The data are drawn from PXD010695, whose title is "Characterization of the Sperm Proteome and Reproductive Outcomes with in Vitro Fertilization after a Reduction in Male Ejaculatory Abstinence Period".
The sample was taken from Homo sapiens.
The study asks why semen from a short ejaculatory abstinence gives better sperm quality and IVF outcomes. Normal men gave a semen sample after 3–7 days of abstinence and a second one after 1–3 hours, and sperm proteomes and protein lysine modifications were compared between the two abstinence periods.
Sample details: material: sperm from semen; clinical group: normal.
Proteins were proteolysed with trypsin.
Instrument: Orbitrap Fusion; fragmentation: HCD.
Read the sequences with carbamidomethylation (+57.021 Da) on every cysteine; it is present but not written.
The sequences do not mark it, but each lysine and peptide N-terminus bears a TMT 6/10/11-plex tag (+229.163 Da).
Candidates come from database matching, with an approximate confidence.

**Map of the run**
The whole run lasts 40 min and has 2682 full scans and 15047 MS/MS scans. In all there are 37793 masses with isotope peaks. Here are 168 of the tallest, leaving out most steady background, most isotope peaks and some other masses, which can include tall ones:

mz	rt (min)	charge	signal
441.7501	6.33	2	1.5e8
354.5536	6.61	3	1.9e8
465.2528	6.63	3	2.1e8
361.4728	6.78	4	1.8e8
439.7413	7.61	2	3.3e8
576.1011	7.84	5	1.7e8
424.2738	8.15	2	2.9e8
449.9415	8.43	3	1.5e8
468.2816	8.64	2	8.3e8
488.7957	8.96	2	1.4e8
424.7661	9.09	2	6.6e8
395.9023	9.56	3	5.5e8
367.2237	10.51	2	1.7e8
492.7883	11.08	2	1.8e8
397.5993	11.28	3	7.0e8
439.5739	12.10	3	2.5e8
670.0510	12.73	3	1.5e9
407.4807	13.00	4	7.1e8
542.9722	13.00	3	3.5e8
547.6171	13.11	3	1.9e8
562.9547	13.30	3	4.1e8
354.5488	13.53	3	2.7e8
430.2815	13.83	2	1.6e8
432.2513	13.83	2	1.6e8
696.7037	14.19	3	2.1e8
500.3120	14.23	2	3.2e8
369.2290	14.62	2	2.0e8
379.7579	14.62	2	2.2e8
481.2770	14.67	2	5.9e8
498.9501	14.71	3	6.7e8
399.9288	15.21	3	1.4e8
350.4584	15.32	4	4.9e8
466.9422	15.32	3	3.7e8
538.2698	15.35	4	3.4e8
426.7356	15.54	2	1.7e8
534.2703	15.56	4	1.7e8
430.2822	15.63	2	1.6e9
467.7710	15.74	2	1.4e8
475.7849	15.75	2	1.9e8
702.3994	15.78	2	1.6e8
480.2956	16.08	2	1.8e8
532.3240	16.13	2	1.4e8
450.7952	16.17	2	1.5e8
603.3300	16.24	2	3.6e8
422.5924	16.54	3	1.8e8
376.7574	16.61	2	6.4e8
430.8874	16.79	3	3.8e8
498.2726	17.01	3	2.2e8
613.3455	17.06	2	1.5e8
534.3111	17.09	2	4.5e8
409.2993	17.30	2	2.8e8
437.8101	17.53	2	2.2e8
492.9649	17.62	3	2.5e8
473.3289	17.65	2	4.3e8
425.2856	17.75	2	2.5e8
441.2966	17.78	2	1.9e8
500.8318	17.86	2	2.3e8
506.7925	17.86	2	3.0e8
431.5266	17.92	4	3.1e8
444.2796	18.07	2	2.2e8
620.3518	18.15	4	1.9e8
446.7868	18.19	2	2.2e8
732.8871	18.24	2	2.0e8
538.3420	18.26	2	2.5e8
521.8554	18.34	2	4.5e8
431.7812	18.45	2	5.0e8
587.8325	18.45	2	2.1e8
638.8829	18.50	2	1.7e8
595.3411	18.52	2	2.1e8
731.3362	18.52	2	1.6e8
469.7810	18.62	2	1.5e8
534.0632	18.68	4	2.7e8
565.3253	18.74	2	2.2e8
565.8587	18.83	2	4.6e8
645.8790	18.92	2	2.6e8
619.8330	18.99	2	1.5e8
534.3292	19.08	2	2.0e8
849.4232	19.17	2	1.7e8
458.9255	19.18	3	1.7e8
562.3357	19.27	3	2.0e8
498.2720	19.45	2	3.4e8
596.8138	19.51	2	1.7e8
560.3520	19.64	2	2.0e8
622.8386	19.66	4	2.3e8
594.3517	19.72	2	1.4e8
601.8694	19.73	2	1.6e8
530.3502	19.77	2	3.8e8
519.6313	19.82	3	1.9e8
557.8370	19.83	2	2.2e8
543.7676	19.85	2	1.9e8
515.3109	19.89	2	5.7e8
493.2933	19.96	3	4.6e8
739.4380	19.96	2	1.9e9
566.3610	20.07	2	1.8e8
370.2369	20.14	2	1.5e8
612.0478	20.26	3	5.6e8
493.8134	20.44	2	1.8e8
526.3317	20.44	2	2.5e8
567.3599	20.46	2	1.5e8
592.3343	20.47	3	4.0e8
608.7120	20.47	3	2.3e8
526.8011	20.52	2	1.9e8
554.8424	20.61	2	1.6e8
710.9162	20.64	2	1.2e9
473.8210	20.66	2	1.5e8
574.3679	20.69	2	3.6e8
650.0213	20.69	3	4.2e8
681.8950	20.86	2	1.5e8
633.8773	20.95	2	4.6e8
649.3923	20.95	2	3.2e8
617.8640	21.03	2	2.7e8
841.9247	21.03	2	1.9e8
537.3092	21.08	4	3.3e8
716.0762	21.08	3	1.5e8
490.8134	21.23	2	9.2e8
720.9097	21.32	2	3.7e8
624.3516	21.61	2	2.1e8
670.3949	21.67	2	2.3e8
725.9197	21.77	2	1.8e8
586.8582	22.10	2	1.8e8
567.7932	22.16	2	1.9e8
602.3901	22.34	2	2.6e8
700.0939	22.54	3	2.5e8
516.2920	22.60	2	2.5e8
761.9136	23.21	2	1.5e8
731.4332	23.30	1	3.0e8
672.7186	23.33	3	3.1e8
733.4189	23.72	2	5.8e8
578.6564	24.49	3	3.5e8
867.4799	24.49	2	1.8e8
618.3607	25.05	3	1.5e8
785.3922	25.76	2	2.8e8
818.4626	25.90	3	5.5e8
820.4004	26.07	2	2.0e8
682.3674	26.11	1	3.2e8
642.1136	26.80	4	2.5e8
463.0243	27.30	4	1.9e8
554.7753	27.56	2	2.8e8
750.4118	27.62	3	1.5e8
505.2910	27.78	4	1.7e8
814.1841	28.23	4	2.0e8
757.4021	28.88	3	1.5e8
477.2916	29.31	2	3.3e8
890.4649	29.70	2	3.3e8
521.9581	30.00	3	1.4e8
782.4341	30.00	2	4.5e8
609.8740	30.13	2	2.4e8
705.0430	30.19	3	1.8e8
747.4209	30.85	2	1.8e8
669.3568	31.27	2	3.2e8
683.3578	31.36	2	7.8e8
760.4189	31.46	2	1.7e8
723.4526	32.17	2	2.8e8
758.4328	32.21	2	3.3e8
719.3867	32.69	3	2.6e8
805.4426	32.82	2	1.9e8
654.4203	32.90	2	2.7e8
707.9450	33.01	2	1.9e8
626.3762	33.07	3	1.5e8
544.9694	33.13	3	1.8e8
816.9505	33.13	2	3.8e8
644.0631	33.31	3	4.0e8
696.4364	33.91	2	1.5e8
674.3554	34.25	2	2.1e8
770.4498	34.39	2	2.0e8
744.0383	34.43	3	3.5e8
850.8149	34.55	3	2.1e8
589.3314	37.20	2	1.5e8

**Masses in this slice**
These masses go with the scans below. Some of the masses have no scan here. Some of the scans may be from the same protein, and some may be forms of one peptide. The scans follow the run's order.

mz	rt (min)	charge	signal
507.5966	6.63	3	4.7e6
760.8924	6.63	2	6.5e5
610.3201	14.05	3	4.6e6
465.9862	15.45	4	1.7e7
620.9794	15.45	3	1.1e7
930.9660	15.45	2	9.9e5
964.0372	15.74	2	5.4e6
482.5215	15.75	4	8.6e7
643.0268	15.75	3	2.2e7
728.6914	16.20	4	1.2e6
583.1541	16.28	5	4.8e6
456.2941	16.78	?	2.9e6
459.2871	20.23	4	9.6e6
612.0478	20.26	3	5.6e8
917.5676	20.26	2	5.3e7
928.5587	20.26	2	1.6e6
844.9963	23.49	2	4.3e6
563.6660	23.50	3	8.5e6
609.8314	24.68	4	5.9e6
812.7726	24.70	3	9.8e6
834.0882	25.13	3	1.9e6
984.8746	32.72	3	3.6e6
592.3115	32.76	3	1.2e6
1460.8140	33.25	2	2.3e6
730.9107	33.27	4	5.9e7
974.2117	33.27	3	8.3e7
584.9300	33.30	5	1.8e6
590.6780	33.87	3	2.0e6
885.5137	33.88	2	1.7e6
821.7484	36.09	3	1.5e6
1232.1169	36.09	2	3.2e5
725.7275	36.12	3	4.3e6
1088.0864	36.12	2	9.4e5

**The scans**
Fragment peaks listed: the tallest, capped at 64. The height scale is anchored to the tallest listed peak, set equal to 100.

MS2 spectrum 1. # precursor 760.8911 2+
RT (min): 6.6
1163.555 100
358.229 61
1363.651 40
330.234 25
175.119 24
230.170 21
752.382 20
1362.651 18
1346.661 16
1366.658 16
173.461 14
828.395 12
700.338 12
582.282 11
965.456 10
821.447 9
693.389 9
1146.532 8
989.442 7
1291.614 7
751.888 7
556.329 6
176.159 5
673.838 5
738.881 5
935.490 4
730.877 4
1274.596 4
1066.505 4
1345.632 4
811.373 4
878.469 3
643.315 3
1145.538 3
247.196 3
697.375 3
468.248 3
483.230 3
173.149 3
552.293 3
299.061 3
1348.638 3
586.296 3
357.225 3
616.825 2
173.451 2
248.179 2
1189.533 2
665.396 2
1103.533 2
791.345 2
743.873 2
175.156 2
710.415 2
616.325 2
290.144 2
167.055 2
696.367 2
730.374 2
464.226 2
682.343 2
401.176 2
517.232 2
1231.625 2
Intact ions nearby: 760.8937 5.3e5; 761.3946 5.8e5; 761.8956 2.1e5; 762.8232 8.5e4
Labelled peaks: y1 at 175.119, y2 at 290.144, y5 at 586.296, y6 at 643.315, y7 at 700.338, y8 at 828.395, y9 at 965.456, y9++ at 483.230, y10 at 1066.505, y11 at 1163.555, y11++ at 582.282, b1 at 358.229, b3 at 556.329, b4 at 693.389, b5 at 821.447, b6 at 878.469, b7 at 935.490, b7++ at 468.248, b9++ at 552.293, b10++ at 616.325, b11 at 1346.661, b11++ at 673.838, y3-NH3 at 401.176, y8-NH3 at 811.373, y11-H2O at 1145.538, y11-NH3 at 1146.532, a1 at 330.234, a4 at 665.396, precursor-H2O++ at 751.888, precursor-NH3++ at 752.382, int. PTHQ at 464.226, intact tag at 230.170, b10++ isotope at 616.825
Likeliest peptide: QPTHQGGPAQDR
Est. probability: 0.99
Source protein: Superkiller complex protein 2 (SKIC2, Q15477)

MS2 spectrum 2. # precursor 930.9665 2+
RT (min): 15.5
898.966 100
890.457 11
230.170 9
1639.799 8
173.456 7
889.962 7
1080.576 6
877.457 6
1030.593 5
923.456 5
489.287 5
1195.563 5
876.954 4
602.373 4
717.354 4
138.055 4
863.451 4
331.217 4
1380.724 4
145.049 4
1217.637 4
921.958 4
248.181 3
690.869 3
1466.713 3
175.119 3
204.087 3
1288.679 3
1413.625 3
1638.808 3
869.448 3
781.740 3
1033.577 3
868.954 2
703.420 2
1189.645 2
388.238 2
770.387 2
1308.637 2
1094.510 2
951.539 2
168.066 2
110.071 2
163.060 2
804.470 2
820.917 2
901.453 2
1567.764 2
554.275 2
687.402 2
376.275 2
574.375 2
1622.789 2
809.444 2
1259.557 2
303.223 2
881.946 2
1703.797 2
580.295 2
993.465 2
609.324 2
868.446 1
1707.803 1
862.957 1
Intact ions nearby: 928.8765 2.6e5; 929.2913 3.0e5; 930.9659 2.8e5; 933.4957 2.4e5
Labelled peaks: y1 at 175.119, y10 at 1259.557, b1 at 331.217, b2 at 388.238, b3 at 489.287, b4 at 602.373, b5 at 703.420, b6 at 804.470, b7 at 951.539, b8 at 1080.576, b9 at 1217.637, b9++ at 609.324, b10 at 1288.679, b12++ at 770.387, y5-CH4SO at 580.295, y6-CH4SO at 717.354, y8-CH4SO at 993.465, y9-CH4SO at 1094.510, y10-CH4SO at 1195.563, y11-CH4SO at 1308.637, y13-CH4SO at 1466.713, a1 at 303.223, a4 at 574.375, a9 at 1189.645, precursor-CH4SO++ at 898.966, precursor-H2O++ at 921.958, imm H at 110.071, intact tag at 230.170
Likeliest peptide: TGTITTFEHAHNM[Oxidation]R
Est. probability: 0.99
Source protein: Elongation factor 2 (EEF2, P13639)

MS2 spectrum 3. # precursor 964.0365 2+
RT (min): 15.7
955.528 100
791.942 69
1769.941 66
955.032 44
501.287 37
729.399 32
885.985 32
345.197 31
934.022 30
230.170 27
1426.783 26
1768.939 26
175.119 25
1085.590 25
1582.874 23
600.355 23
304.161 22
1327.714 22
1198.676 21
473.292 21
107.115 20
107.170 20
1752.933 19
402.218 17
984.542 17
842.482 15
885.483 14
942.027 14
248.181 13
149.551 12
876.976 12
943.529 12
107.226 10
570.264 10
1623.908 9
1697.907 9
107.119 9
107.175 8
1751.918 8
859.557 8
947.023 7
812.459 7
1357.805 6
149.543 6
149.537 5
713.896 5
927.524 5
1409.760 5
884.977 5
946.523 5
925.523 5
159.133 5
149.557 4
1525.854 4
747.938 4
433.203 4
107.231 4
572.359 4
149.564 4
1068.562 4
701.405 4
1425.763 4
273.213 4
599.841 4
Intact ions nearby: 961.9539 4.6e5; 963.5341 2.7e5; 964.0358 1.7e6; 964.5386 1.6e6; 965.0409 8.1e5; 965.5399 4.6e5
Labelled peaks: y1 at 175.119, y2 at 304.161, y3 at 433.203, y4 at 570.264, y5 at 927.524, y6 at 984.542, y7 at 1085.590, y8 at 1198.676, y8++ at 599.841, y9 at 1327.714, y10 at 1426.783, y10++ at 713.896, y11 at 1525.854, y12 at 1582.874, y12++ at 791.942, b1 at 345.197, b2 at 402.218, b3 at 501.287, b4 at 600.355, b5 at 729.399, b6 at 842.482, b7 at 943.529, b9 at 1357.805, b10++ at 747.938, b11 at 1623.908, b11++ at 812.459, b12++ at 876.976, y7-NH3 at 1068.562, y10-NH3 at 1409.760, b7-H2O at 925.523, a3 at 473.292, a4 at 572.359, a5 at 701.405, precursor-H2O++ at 955.032, precursor-NH3++ at 955.528, intact tag at 230.170
Likeliest peptide: DGVVEITGKHEER
Est. probability: 0.99
Source protein: Heat shock protein beta-1 (HSPB1, P04792)

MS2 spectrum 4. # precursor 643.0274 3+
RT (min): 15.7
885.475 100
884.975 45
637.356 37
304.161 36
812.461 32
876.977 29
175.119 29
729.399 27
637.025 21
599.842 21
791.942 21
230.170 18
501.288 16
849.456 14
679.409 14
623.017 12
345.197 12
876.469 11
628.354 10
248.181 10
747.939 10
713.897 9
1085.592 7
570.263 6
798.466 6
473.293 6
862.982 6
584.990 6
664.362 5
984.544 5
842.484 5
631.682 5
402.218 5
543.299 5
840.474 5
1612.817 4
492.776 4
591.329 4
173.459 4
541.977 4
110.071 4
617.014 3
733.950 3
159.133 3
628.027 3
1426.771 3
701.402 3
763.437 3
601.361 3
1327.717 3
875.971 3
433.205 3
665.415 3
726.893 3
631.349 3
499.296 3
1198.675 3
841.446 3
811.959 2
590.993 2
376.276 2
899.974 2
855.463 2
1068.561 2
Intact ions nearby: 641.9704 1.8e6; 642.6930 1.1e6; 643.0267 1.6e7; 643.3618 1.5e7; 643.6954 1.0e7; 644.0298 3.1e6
The same neutral mass as scan 3, in a different charge state and at about the same time. Shared peaks include scan 3's y4, y6, y7, y8, y8++, y9, y10++ and y12++.
Labelled peaks: y1 at 175.119, y2 at 304.161, y3 at 433.205, y4 at 570.263, y6 at 984.544, y6++ at 492.776, y7 at 1085.592, y7++ at 543.299, y8 at 1198.675, y8++ at 599.842, y9 at 1327.717, y9++ at 664.362, y10++ at 713.897, y11++ at 763.437, y12++ at 791.942, b1 at 345.197, b2 at 402.218, b3 at 501.288, b5 at 729.399, b6 at 842.484, b9++ at 679.409, b10++ at 747.939, b11++ at 812.461, b12++ at 876.977, y7-NH3 at 1068.561, y8-NH3++ at 591.329, a3 at 473.293, a5 at 701.402, precursor-H2O+++ at 637.025, precursor-NH3+++ at 637.356, imm H at 110.071, intact tag at 230.170
Likeliest peptide: DGVVEITGKHEER
Est. probability: 0.99
Source protein: Heat shock protein beta-1 (HSPB1, P04792)

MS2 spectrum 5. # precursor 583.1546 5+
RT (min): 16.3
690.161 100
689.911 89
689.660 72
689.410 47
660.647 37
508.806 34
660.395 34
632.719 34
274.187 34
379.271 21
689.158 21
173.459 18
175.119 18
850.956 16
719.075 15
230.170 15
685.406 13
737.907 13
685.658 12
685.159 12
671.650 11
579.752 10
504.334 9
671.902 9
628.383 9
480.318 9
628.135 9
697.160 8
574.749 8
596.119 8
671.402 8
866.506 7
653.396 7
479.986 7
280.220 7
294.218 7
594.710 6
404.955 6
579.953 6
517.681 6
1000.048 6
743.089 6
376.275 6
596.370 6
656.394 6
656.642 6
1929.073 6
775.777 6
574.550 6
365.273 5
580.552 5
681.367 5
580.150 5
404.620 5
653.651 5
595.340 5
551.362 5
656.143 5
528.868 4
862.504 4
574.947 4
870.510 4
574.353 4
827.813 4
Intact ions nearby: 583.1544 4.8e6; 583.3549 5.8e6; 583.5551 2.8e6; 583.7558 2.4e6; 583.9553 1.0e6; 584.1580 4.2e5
Labelled peaks: y1 at 175.119, y2 at 274.187, y6++ at 508.806, y9++ at 681.367, y10++ at 737.907, y12++ at 850.956, y14+++ at 719.075, y16+++ at 775.777, b1++ at 294.218, b3++ at 379.271, b5+++ at 404.620, b7+++ at 479.986, b8+++ at 517.681, b9+++ at 551.362, b11+++ at 632.719, precursor-NH3^5 at 579.752, intact tag at 230.170, b5+++ isotope at 404.955, b7+++ isotope at 480.318, precursor-NH3^5 isotope at 579.953, precursor-NH3^5 2nd isotope at 580.150
Likeliest peptide: KVAPKPELTEDQKQEVR
Est. probability: 0.99
Source protein: Centrin-1 (CETN1, Q12798)

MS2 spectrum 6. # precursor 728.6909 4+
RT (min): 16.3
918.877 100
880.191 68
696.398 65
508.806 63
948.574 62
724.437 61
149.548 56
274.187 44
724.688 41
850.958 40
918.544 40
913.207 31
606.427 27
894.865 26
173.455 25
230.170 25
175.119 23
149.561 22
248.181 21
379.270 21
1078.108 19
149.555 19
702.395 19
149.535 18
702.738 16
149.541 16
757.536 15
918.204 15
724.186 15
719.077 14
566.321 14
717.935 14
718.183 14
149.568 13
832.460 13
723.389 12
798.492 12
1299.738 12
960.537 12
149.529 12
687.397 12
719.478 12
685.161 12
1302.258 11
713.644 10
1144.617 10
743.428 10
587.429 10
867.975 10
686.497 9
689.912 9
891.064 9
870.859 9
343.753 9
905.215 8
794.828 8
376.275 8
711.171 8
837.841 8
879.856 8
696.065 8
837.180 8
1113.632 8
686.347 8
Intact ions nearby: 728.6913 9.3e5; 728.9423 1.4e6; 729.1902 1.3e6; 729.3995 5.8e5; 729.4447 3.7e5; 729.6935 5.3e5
Same neutral mass as scan 5, in a different charge state and at about the same time. Shared peaks include that scan's b3++, y1, y2, y6++, y12++ and y14+++.
Labelled peaks: y1 at 175.119, y2 at 274.187, y6++ at 508.806, y7++ at 566.321, y12++ at 850.958, y14++ at 1078.108, y14+++ at 719.077, y15++ at 1113.632, b1 at 587.429, b2 at 686.497, b2++ at 343.753, b3 at 757.536, b3++ at 379.270, b5++ at 606.427, b7++ at 719.478, b10++ at 891.064, b11++ at 948.574, b14+++ at 837.180, b15+++ at 880.191, b16+++ at 913.207, precursor-H2O++++ at 724.186, precursor-NH3++++ at 724.437, int. QKQE at 743.428, intact tag at 230.170, precursor-NH3++++ isotope at 724.688
Likeliest peptide: KVAPKPELTEDQKQEVR
Est. probability: 0.99
Source protein: Centrin-1 (CETN1, Q12798)

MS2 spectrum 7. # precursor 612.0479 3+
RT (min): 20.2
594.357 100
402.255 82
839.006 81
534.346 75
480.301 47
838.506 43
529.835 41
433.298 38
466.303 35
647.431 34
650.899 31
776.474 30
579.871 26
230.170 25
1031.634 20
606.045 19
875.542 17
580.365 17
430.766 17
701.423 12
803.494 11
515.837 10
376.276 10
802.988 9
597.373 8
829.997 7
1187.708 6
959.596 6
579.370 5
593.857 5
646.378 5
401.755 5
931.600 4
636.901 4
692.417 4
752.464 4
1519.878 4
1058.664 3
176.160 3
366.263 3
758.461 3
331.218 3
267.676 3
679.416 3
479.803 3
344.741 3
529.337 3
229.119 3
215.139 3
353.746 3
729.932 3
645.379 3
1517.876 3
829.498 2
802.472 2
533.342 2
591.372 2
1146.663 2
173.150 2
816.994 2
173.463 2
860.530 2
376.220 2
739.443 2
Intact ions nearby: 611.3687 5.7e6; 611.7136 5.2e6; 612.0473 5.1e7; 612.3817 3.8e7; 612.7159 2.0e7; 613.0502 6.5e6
Labelled peaks: y1 at 376.276, y2 at 433.298, y3 at 534.346, y3++ at 267.676, y4 at 647.431, y5 at 776.474, y6 at 875.542, y8 at 1031.634, y9 at 1146.663, y10++ at 752.464, b1 at 331.218, b2++ at 344.741, b3++ at 402.255, b4 at 860.530, b4++ at 430.766, b5 at 959.596, b5++ at 480.301, b6 at 1058.664, b6++ at 529.835, b7 at 1187.708, b7++ at 594.357, b8++ at 650.899, b9++ at 701.423, b10++ at 729.932, y5-H2O at 758.461, b9-H2O++ at 692.417, a5 at 931.600, precursor-H2O+++ at 606.045, int. IT at 215.139, int. VE at 229.119, intact tag at 230.170
Likeliest peptide: TKDGVVEITGK
Est. probability: 0.99
Source protein: Heat shock protein beta-1 (HSPB1, P04792)

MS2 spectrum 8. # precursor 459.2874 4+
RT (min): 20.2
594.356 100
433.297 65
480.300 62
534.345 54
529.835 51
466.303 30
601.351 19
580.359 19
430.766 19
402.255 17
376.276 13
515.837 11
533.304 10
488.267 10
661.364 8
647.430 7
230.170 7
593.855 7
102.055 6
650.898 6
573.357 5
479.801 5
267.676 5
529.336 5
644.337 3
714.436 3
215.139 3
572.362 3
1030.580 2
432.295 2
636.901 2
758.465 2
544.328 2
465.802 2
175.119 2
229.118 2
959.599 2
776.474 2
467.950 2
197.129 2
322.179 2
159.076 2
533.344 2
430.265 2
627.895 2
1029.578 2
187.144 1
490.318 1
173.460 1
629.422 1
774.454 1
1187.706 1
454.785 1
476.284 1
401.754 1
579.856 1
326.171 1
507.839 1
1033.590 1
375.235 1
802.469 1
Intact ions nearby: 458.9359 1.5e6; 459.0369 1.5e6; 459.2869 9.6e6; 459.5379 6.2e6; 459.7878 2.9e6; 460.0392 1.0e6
The same neutral mass as scan 7, at another charge and at about the same time. The peaks in common include scan 7's b7++, b8++, y1, y2, y3, y3++, y4 and y5.
Labelled peaks: y1 at 376.276, y2 at 433.297, y3 at 534.345, y3++ at 267.676, y4 at 647.430, y5 at 776.474, b3++ at 402.255, b4++ at 430.766, b5 at 959.599, b5++ at 480.300, b6++ at 529.835, b7 at 1187.706, b7++ at 594.356, b8++ at 650.898, y4-H2O at 629.422, y5-H2O at 758.465, precursor-H2O++++ at 454.785, int. TG at 159.076, int. IT-CO at 187.144, int. IT-H2O at 197.129, int. IT at 215.139, int. VE at 229.118, imm E at 102.055, intact tag at 230.170
Likeliest peptide: TKDGVVEITGK
Est. probability: 0.99
Source protein: Heat shock protein beta-1 (HSPB1, P04792)

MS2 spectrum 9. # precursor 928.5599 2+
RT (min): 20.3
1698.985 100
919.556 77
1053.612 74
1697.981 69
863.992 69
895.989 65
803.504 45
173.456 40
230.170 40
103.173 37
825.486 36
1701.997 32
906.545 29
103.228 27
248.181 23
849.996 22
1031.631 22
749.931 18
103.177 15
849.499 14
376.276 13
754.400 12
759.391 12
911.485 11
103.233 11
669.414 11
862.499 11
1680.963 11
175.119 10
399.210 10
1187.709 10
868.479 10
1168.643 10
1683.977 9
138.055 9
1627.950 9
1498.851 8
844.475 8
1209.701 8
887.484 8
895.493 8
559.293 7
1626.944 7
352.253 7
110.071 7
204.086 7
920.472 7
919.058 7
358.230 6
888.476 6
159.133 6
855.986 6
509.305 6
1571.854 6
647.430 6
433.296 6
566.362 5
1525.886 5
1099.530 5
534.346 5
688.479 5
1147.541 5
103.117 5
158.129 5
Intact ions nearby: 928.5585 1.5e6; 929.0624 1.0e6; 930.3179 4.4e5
Compared with scan 7, this peptide measures about 21.98 Da heavier. The peaks in common include that scan's y1, y2, y3 and y4. Shifted by that mass: scan 7's b7 to 1209.701, y8 to 1053.612, y9 to 1168.643.
Labelled peaks: y1 at 376.276, y2 at 433.296, y3 at 534.346, y4 at 647.430, y8 at 1053.612, y9 at 1168.643, y10 at 1525.886, b2 at 688.479, b3 at 803.504, b7 at 1209.701, precursor-H2O++ at 919.556, intact tag at 230.170
Likeliest peptide: TKDGVVEITGK + a sodium ion in place of a proton (+21.982 Da) (site open)
Est. probability: 0.90
Source protein: Heat shock protein beta-1 (HSPB1, P04792)

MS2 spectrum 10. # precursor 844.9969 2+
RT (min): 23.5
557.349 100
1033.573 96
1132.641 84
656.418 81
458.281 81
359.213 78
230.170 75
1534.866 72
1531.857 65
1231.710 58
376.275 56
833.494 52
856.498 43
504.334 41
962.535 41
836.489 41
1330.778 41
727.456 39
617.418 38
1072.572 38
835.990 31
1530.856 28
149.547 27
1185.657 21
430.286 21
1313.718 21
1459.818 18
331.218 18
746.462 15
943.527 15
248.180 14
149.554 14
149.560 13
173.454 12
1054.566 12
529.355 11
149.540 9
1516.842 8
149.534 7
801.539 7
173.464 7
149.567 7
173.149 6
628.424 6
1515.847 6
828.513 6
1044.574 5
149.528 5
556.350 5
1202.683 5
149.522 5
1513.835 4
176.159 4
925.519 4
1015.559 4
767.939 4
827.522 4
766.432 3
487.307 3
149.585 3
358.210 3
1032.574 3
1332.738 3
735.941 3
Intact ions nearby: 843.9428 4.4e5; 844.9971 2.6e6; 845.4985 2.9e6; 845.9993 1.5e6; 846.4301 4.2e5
Labelled peaks: y1 at 376.275, y2 at 504.334, y3 at 617.418, y4 at 746.462, y5 at 833.494, y6 at 962.535, y7 at 1033.573, y8 at 1132.641, y9 at 1231.710, y10 at 1330.778, b1 at 359.213, b2 at 458.281, b3 at 557.349, b4 at 656.418, b5 at 727.456, b6 at 856.498, b7 at 943.527, b8 at 1072.572, b9 at 1185.657, b10 at 1313.718, y2-NH3 at 487.307, y7-H2O at 1015.559, b7-H2O at 925.519, b8-H2O at 1054.566, a1 at 331.218, a2 at 430.286, a3 at 529.355, a4 at 628.424, a8 at 1044.574, precursor-H2O++ at 835.990, precursor-NH3++ at 836.489, intact tag at 230.170
Likeliest peptide: EVVVAESELQK
Est. probability: 0.99
Source protein: Protein DPCD (DPCD, Q9BVM2)

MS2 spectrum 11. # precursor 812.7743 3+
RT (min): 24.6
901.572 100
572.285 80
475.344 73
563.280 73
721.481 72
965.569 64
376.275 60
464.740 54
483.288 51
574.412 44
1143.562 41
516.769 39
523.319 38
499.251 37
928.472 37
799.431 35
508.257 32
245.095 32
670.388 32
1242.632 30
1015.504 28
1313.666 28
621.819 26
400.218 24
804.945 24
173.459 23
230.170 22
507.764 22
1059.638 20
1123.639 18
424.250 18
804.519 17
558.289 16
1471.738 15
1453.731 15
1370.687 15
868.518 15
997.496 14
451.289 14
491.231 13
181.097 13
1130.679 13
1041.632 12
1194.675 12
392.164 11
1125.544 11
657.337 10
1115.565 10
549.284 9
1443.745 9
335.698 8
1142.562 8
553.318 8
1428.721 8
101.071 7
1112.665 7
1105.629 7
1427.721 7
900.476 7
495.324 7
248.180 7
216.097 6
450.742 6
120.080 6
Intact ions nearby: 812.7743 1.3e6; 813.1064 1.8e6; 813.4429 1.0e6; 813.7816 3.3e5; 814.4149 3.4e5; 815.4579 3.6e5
Labelled peaks: y1 at 376.275, y2 at 475.344, y3 at 574.412, y4 at 721.481, y5 at 868.518, y6 at 965.569, y6++ at 483.288, y8 at 1123.639, y9 at 1194.675, b2 at 424.250, b3 at 523.319, b4 at 670.388, b4++ at 335.698, b5 at 799.431, b5++ at 400.218, b6 at 928.472, b6++ at 464.740, b7 at 1015.504, b7++ at 508.257, b8 at 1143.562, b8++ at 572.285, b9 at 1242.632, b9++ at 621.819, b10 at 1313.666, b10++ at 657.337, b11 at 1370.687, b12 at 1471.738, y5-CH4SO at 804.519, y6-CH4SO at 901.572, y6-CH4SO++ at 451.289, y8-CH4SO at 1059.638, y8-H2O at 1105.629, y8-H2O++ at 553.318, y9-CH4SO at 1130.679, b7-H2O at 997.496, b7-H2O++ at 499.251, b8-H2O at 1125.544, b8-H2O++ at 563.280, b12-H2O at 1453.731, a3 at 495.324, a6 at 900.476, a8 at 1115.565, a12 at 1443.745, int. SQ at 216.097, int. PM[Oxidation] at 245.095, int. PM[Oxidation]F at 392.164, int. PM[Oxidation]FV at 491.231, imm Q at 101.071, imm F at 120.080, intact tag at 230.170
Likeliest peptide: GHVFEESQVAGTPM[Oxidation]FVVK
Est. probability: 0.99
Source protein: Elongation factor 2 (EEF2, P13639)

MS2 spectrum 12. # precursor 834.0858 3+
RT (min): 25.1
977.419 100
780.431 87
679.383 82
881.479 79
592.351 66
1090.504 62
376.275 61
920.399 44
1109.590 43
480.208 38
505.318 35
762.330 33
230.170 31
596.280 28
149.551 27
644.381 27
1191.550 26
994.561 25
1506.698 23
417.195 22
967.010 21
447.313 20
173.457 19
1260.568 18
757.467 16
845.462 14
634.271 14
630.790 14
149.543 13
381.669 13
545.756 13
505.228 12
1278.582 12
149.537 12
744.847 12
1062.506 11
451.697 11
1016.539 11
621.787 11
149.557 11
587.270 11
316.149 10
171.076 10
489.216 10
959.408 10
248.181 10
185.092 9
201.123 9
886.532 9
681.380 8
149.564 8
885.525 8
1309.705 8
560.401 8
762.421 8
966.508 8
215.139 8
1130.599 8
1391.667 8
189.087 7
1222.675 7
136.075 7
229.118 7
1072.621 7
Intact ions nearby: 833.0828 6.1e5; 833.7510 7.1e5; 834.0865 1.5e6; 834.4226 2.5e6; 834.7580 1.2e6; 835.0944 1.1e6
Labelled peaks: y1 at 376.275, y2 at 505.318, y3 at 592.351, y4 at 679.383, y5 at 780.431, y6 at 881.479, y7 at 994.561, y8 at 1109.590, y9 at 1222.675, y10 at 1309.705, y12++ at 762.421, b2 at 505.228, b3 at 634.271, b4 at 762.330, b6 at 920.399, b7 at 977.419, b8 at 1090.504, b9 at 1191.550, b10 at 1278.582, b11 at 1391.667, b12 at 1506.698, b7-H2O at 959.408, b10-H2O at 1260.568, a8 at 1062.506, int. TS-H2O at 171.076, int. TS at 189.087, int. SL at 201.123, int. LT at 215.139, int. LD at 229.118, int. SLD at 316.149, int. TSLD at 417.195, intact tag at 230.170
Likeliest peptide: CDEQASGLTSLDLTTSSEK
Est. probability: 0.99
Source protein: Superkiller complex protein 2 (SKIC2, Q15477)

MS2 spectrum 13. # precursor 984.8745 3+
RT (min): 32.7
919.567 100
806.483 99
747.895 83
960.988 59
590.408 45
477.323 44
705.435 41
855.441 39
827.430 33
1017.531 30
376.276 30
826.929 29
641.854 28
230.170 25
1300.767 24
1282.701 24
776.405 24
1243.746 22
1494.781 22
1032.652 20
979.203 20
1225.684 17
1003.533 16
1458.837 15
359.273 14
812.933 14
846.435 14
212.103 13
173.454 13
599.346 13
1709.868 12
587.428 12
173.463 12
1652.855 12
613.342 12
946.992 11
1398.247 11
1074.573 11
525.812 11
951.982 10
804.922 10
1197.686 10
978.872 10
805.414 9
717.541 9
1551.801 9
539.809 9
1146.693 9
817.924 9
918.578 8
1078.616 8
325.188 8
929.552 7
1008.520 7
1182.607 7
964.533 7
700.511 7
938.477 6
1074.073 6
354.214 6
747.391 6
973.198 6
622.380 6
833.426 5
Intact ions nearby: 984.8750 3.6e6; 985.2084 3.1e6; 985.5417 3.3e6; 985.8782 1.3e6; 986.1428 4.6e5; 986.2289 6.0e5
Labelled peaks: y1 at 376.276, y2 at 477.323, y3 at 590.408, y4 at 705.435, y5 at 806.483, y6 at 919.567, y7 at 1032.652, y8 at 1146.693, y9 at 1243.746, y9++ at 622.380, y10 at 1300.767, y12 at 1458.837, b1 at 587.428, b2 at 700.511, b3 at 918.578, b4 at 1078.616, b4++ at 539.809, b5 at 1225.684, b5++ at 613.342, b6 at 1282.701, b6++ at 641.854, b8 at 1494.781, b8++ at 747.895, b9 at 1551.801, b9++ at 776.405, b10 at 1652.855, b10++ at 826.929, b11 at 1709.868, b11++ at 855.441, b13++ at 960.988, b14++ at 1017.531, b15++ at 1074.073, b10-H2O++ at 817.924, b11-H2O++ at 846.435, b13-H2O++ at 951.982, b14-H2O++ at 1008.520, a5 at 1197.686, precursor-H2O+++ at 978.872, precursor-NH3+++ at 979.203, int. PN at 212.103, int. PNI at 325.188, intact tag at 230.170, b10++ isotope at 827.430, b15++ isotope at 1074.573
Likeliest peptide: KIW[Dioxidation]CFGPDGTGPNILTDITK
Est. probability: 0.90
Source protein: Elongation factor 2 (EEF2, P13639)

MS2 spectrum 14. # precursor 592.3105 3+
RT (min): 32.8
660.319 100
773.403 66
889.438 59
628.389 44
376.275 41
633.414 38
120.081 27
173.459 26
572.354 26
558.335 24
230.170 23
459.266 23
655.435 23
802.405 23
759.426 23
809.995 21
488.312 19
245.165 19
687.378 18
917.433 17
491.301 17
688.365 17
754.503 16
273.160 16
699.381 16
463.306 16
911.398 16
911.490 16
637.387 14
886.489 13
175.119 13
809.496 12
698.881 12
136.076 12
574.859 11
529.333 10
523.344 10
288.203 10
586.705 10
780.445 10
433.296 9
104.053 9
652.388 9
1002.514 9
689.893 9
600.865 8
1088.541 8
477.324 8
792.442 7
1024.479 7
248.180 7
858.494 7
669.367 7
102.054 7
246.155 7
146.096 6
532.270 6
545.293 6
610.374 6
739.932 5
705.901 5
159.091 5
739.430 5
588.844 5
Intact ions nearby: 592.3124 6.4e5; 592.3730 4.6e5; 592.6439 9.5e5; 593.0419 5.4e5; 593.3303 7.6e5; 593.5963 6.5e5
Labelled peaks: y1 at 175.119, y2 at 246.155, y4 at 459.266, y5 at 558.335, y6 at 687.378, y7 at 802.405, y8 at 889.438, y9 at 1002.514, b2 at 545.293, b3 at 660.319, b4 at 773.403, b5 at 886.489, b7 at 1088.541, y6-H2O at 669.367, a5 at 858.494, imm E at 102.054, imm W at 159.091, intact tag at 230.170
Likeliest peptide: WEDILSDEVNVAR
Est. probability: 0.99
Source protein: Cartilage acidic protein 1 (CRTAC1, Q9NQ79)

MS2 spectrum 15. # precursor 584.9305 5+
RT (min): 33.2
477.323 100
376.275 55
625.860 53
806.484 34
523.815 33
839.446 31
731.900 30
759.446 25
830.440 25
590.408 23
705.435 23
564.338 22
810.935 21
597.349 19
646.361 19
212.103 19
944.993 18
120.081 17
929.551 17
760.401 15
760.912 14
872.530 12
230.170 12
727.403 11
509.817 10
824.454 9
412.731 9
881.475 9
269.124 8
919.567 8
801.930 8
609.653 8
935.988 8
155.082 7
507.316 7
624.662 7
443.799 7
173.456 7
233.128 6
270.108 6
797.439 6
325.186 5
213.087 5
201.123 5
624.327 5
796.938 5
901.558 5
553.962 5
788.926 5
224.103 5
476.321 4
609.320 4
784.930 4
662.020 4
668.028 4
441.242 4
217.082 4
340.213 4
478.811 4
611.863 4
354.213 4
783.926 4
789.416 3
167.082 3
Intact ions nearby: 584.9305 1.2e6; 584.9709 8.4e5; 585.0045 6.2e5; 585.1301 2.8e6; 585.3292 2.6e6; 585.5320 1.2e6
Compared with scan 13, this peptide measures about 31.99 Da lighter. The peaks in common include scan 13's y1, y2, y3, y4, y5 and y6. Moved by the same mass, divided by the ion's charge: scan 13's b4++ to 523.815, b5++ to 597.349, b6++ to 625.860, b8++ to 731.900, b10++ to 810.935.
Labelled peaks: y1 at 376.275, y2 at 477.323, y3 at 590.408, y4 at 705.435, y5 at 806.484, y6 at 919.567, b3++ at 443.799, b4++ at 523.815, b5++ at 597.349, b6++ at 625.860, b8++ at 731.900, b10++ at 810.935, b11++ at 839.446, b13++ at 944.993, y6-H2O at 901.558, b10-H2O++ at 801.930, b11-H2O++ at 830.440, b13-H2O++ at 935.988, int. GP at 155.082, int. PN at 212.103, int. PD at 213.087, int. TD at 217.082, int. GPN at 269.124, int. GPD at 270.108, int. PNI at 325.186, imm F at 120.081, intact tag at 230.170
Likeliest peptide: KIWCFGPDGTGPNILTDITK
Est. probability: 0.99
Source protein: Elongation factor 2 (EEF2, P13639)

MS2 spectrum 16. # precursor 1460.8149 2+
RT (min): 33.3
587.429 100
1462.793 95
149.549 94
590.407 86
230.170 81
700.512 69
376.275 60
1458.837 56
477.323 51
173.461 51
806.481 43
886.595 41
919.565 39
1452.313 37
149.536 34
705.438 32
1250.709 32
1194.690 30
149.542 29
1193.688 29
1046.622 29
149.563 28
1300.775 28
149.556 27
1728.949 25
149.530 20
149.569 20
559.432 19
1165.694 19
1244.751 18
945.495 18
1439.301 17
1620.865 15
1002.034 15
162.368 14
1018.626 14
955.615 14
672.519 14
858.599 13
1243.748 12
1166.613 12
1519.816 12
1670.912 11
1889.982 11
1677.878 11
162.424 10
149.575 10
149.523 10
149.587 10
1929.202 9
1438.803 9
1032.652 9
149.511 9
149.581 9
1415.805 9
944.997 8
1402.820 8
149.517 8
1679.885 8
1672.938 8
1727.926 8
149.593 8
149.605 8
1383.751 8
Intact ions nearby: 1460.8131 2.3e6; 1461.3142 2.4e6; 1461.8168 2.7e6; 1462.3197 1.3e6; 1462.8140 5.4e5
The same neutral mass as scan 15, at another charge and at about the same time. The peaks in common include scan 15's b13++, y1, y2, y3, y4, y5 and y6.
Labelled peaks: y1 at 376.275, y2 at 477.323, y3 at 590.407, y4 at 705.438, y5 at 806.481, y6 at 919.565, y7 at 1032.652, y9 at 1243.748, y10 at 1300.775, y12 at 1458.837, y14 at 1670.912, y15 at 1727.926, b1 at 587.429, b2 at 700.512, b3 at 886.595, b4 at 1046.622, b5 at 1193.688, b6 at 1250.709, b8 at 1462.793, b9 at 1519.816, b10 at 1620.865, b11 at 1677.878, b13++ at 944.997, a1 at 559.432, a2 at 672.519, a3 at 858.599, a4 at 1018.626, a5 at 1165.694, precursor-NH3++ at 1452.313, intact tag at 230.170, b13++ isotope at 945.495, b5 isotope at 1194.690, y9 isotope at 1244.751
Likeliest peptide: KIWCFGPDGTGPNILTDITK
Est. probability: 0.99
Source protein: Elongation factor 2 (EEF2, P13639)

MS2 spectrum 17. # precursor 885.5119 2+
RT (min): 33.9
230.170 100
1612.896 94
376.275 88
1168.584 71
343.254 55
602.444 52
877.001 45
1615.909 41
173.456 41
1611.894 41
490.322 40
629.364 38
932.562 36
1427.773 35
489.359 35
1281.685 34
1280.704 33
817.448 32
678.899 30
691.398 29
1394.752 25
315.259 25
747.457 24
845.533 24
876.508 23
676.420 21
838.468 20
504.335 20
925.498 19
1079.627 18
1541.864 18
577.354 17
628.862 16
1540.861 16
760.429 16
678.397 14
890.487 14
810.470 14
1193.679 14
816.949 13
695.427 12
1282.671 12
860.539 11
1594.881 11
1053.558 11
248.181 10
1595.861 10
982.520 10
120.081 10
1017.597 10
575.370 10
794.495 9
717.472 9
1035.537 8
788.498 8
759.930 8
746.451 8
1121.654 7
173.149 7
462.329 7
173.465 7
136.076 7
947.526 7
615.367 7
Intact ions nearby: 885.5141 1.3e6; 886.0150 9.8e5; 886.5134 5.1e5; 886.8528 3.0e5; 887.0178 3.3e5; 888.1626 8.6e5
Labelled peaks: y1 at 376.275, y2 at 489.359, y3 at 602.444, y4 at 717.472, y6 at 845.533, y7 at 932.562, y8 at 1079.627, y9 at 1193.679, y10 at 1280.704, y11 at 1427.773, b1 at 343.254, b2 at 490.322, b3 at 577.354, b4 at 691.398, b5 at 838.468, b6 at 925.498, b7 at 982.520, b8 at 1053.558, b9 at 1168.584, b11 at 1394.752, b8-H2O at 1035.537, a1 at 315.259, a2 at 462.329, a5 at 810.470, precursor-H2O++ at 876.508, precursor-NH3++ at 877.001, imm F at 120.081, intact tag at 230.170
Likeliest peptide: LFSNFSGADLLK
Est. probability: 0.99
Source protein: Upstream-binding protein 1 (UBP1, Q9NZI7)

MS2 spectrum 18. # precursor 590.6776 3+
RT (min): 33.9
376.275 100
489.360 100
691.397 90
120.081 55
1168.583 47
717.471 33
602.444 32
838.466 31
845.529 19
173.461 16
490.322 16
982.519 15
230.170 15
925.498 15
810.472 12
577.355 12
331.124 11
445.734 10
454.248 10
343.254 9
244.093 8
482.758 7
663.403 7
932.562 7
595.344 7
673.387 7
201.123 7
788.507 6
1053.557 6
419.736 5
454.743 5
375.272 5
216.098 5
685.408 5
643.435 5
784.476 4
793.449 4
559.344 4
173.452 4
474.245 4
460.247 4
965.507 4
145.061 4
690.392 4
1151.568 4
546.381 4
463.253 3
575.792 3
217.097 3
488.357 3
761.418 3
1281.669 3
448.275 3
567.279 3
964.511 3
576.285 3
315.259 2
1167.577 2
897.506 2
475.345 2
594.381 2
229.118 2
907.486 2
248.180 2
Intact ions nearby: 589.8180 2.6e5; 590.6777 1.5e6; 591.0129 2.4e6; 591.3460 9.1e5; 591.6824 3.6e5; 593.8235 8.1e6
The same neutral mass as scan 17, in a different charge state and at about the same time. Shared peaks include that scan's b8, b9, y1, y2, y3, y4, y6 and y7.
Labelled peaks: y1 at 376.275, y2 at 489.360, y3 at 602.444, y4 at 717.471, y5 at 788.507, y6 at 845.529, y7 at 932.562, b1 at 343.254, b2 at 490.322, b3 at 577.355, b4 at 691.397, b5 at 838.466, b6 at 925.498, b7 at 982.519, b8 at 1053.557, b9 at 1168.583, b10 at 1281.669, b3-H2O at 559.344, b4-H2O at 673.387, b6-H2O at 907.486, b7-H2O at 964.511, a1 at 315.259, a4 at 663.403, a5 at 810.472, a6 at 897.506, int. SG at 145.061, int. DL-CO at 201.123, int. SGA at 216.098, int. DL at 229.118, int. GAD at 244.093, int. SGAD at 331.124, imm F at 120.081, intact tag at 230.170
Likeliest peptide: LFSNFSGADLLK
Est. probability: 0.99
Source protein: Upstream-binding protein 1 (UBP1, Q9NZI7)

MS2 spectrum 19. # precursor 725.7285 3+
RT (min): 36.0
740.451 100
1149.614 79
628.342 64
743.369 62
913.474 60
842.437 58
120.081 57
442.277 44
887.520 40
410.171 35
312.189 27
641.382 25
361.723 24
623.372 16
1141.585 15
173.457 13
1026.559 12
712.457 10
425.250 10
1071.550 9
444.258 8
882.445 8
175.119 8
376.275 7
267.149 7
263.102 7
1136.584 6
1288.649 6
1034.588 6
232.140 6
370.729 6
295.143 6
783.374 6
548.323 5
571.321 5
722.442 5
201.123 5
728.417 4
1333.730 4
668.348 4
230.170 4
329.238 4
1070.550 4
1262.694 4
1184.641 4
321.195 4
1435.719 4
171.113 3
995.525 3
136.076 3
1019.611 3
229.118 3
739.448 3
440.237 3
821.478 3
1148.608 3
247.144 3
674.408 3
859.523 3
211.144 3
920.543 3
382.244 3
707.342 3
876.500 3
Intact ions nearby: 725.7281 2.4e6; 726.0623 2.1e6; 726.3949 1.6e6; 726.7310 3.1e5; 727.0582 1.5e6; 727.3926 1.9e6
Labelled peaks: y1 at 175.119, y2 at 232.140, y4 at 442.277, y5 at 571.321, y6 at 628.342, y7 at 743.369, y8 at 842.437, y9 at 913.474, y10 at 1026.559, y11 at 1141.585, y12 at 1288.649, y13 at 1435.719, b1 at 329.238, b4 at 641.382, b5 at 740.451, b6 at 887.520, b7 at 1034.588, b8 at 1149.614, b9 at 1262.694, b10 at 1333.730, y4-NH3 at 425.250, b4-H2O at 623.372, b5-H2O at 722.442, a5 at 712.457, a6 at 859.523, int. AV at 171.113, int. TV at 201.123, int. PL at 211.144, int. DI at 229.118, int. VF at 247.144, int. FD at 263.102, int. FF-CO at 267.149, int. FF at 295.143, int. FFD at 410.171, int. PTVFFD at 707.342, imm F at 120.081, intact tag at 230.170
Likeliest peptide: VNPTVFFDIAVDGEPLGR
Est. probability: 0.99
Source protein: Peptidyl-prolyl cis-trans isomerase A (PPIA, P62937)

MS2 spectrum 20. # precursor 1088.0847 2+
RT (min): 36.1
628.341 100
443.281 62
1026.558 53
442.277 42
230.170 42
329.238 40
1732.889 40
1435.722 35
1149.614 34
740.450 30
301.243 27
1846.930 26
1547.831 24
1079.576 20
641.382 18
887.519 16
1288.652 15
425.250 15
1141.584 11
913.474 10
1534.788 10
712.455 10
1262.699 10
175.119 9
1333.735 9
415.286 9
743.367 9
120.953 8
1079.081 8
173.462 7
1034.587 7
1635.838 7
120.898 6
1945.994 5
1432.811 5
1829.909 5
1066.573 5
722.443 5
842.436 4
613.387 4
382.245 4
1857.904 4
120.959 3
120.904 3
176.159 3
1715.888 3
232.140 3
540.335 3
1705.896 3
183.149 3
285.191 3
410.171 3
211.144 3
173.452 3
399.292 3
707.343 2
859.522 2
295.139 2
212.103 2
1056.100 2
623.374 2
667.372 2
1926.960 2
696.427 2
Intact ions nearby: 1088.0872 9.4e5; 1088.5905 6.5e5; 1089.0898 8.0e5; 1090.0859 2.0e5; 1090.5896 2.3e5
The same neutral mass as scan 19, at another charge and at about the same time. Recurring here: that scan's y6, y7, y8, y9, y10, y11, y12 and y13.
Labelled peaks: y1 at 175.119, y2 at 232.140, y4 at 442.277, y6 at 628.341, y7 at 743.367, y8 at 842.436, y9 at 913.474, y10 at 1026.558, y11 at 1141.584, y12 at 1288.652, y13 at 1435.722, y14 at 1534.788, y15 at 1635.838, y16 at 1732.889, y17 at 1846.930, b1 at 329.238, b2 at 443.281, b3 at 540.335, b4 at 641.382, b5 at 740.450, b6 at 887.519, b7 at 1034.587, b8 at 1149.614, b9 at 1262.699, b10 at 1333.735, b11 at 1432.811, b12 at 1547.831, y4-NH3 at 425.250, y17-NH3 at 1829.909, b4-H2O at 623.374, b5-H2O at 722.443, b14-H2O at 1715.888, a1 at 301.243, a2 at 415.286, a4 at 613.387, a5 at 712.455, a6 at 859.522, precursor-H2O++ at 1079.081, precursor-NH3++ at 1079.576, int. PL-CO at 183.149, int. PL at 211.144, int. NP at 212.103, int. FFD at 410.171, int. PTVFFD at 707.343, intact tag at 230.170
Likeliest peptide: VNPTVFFDIAVDGEPLGR
Est. probability: 0.99
Source protein: Peptidyl-prolyl cis-trans isomerase A (PPIA, P62937)

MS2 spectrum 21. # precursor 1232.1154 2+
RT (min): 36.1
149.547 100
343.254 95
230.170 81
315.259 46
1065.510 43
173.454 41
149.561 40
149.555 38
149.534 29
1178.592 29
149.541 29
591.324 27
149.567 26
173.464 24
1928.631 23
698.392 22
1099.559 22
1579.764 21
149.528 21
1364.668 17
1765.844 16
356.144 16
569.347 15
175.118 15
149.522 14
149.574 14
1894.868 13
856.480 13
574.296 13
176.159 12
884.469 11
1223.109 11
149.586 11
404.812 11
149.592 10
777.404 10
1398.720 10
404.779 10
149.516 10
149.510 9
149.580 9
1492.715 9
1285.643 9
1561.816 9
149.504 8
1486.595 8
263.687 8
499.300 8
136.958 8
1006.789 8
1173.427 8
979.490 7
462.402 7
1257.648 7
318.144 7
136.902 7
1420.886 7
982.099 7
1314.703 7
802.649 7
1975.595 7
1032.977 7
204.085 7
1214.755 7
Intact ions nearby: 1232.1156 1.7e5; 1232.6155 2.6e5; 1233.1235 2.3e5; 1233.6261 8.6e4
Labelled peaks: y1 at 175.118, y5 at 591.324, y6 at 777.404, y10 at 1065.510, y11 at 1178.592, y12 at 1364.668, y13 at 1492.715, y14 at 1579.764, y15 at 1765.844, y16 at 1894.868, b1 at 343.254, b3 at 569.347, b4 at 698.392, b5 at 884.469, b7 at 1099.559, b8 at 1285.643, b9 at 1398.720, y5-NH3 at 574.296, a1 at 315.259, a5 at 856.480, a8 at 1257.648, precursor-H2O++ at 1223.109, int. PGY at 318.144, int. PEE at 356.144, intact tag at 230.170
Likeliest peptide: LPEEWSQWLGGSSWPGYVR
Est. probability: 0.99
Source protein: Heat shock protein beta-1 (HSPB1, P04792)

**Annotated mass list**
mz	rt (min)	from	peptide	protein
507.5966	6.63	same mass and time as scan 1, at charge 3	QPTHQGGPAQDR	SKIC2
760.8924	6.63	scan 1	QPTHQGGPAQDR	SKIC2
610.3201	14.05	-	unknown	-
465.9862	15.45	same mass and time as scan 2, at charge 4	TGTITTFEHAHNM[Oxidation]R	EEF2
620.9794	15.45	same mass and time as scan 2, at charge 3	TGTITTFEHAHNM[Oxidation]R	EEF2
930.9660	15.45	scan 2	TGTITTFEHAHNM[Oxidation]R	EEF2
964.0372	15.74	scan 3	DGVVEITGKHEER	HSPB1
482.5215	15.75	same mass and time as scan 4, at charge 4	DGVVEITGKHEER	HSPB1
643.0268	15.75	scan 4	DGVVEITGKHEER	HSPB1
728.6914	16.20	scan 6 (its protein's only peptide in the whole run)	KVAPKPELTEDQKQEVR	CETN1 (rests on one peptide)
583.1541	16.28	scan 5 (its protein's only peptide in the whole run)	KVAPKPELTEDQKQEVR	CETN1 (rests on one peptide)
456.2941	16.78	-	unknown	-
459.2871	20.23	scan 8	TKDGVVEITGK	HSPB1
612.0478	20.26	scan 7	TKDGVVEITGK	HSPB1
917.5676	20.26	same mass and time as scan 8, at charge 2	TKDGVVEITGK	HSPB1
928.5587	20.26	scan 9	TKDGVVEITGK with a sodium ion in place of a proton (+21.982 Da); the site is not settled	HSPB1
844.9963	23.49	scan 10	EVVVAESELQK	DPCD
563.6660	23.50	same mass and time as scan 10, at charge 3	EVVVAESELQK	DPCD
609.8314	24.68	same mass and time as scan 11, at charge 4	GHVFEESQVAGTPM[Oxidation]FVVK	EEF2
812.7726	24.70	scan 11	GHVFEESQVAGTPM[Oxidation]FVVK	EEF2
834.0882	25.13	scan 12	CDEQASGLTSLDLTTSSEK	SKIC2
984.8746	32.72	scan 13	KIW[Dioxidation]CFGPDGTGPNILTDITK	EEF2
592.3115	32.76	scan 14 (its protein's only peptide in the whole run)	WEDILSDEVNVAR	CRTAC1 (rests on one peptide)
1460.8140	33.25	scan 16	KIWCFGPDGTGPNILTDITK	EEF2
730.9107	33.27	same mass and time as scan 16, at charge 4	KIWCFGPDGTGPNILTDITK	EEF2
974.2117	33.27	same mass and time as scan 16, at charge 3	KIWCFGPDGTGPNILTDITK	EEF2
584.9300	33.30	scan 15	KIWCFGPDGTGPNILTDITK	EEF2
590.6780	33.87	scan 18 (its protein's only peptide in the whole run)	LFSNFSGADLLK	UBP1 (rests on one peptide)
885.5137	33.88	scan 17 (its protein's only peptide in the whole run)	LFSNFSGADLLK	UBP1 (rests on one peptide)
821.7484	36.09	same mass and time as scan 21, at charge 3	LPEEWSQWLGGSSWPGYVR	HSPB1
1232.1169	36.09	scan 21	LPEEWSQWLGGSSWPGYVR	HSPB1
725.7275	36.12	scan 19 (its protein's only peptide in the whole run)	VNPTVFFDIAVDGEPLGR	PPIA (rests on one peptide)
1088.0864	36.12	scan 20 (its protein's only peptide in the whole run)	VNPTVFFDIAVDGEPLGR	PPIA (rests on one peptide)

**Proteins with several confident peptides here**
- Scans 1 and 12: 2 peptides of Superkiller complex protein 2 (SKIC2, Q15477). These scans cover residues 540-551 and 579-597 of its 1246 residues.
- Scans 2, 11, 13, 15 and 16: 3 peptides of Elongation factor 2 (EEF2, P13639). These scans cover residues 482-495, 648-667 and 768-785 of its 858 residues.
- Scans 3, 4, 7, 8, 9 and 21: 3 peptides of Heat shock protein beta-1 (HSPB1, P04792). These scans cover residues 38-56 and 113-127 of its 205 residues.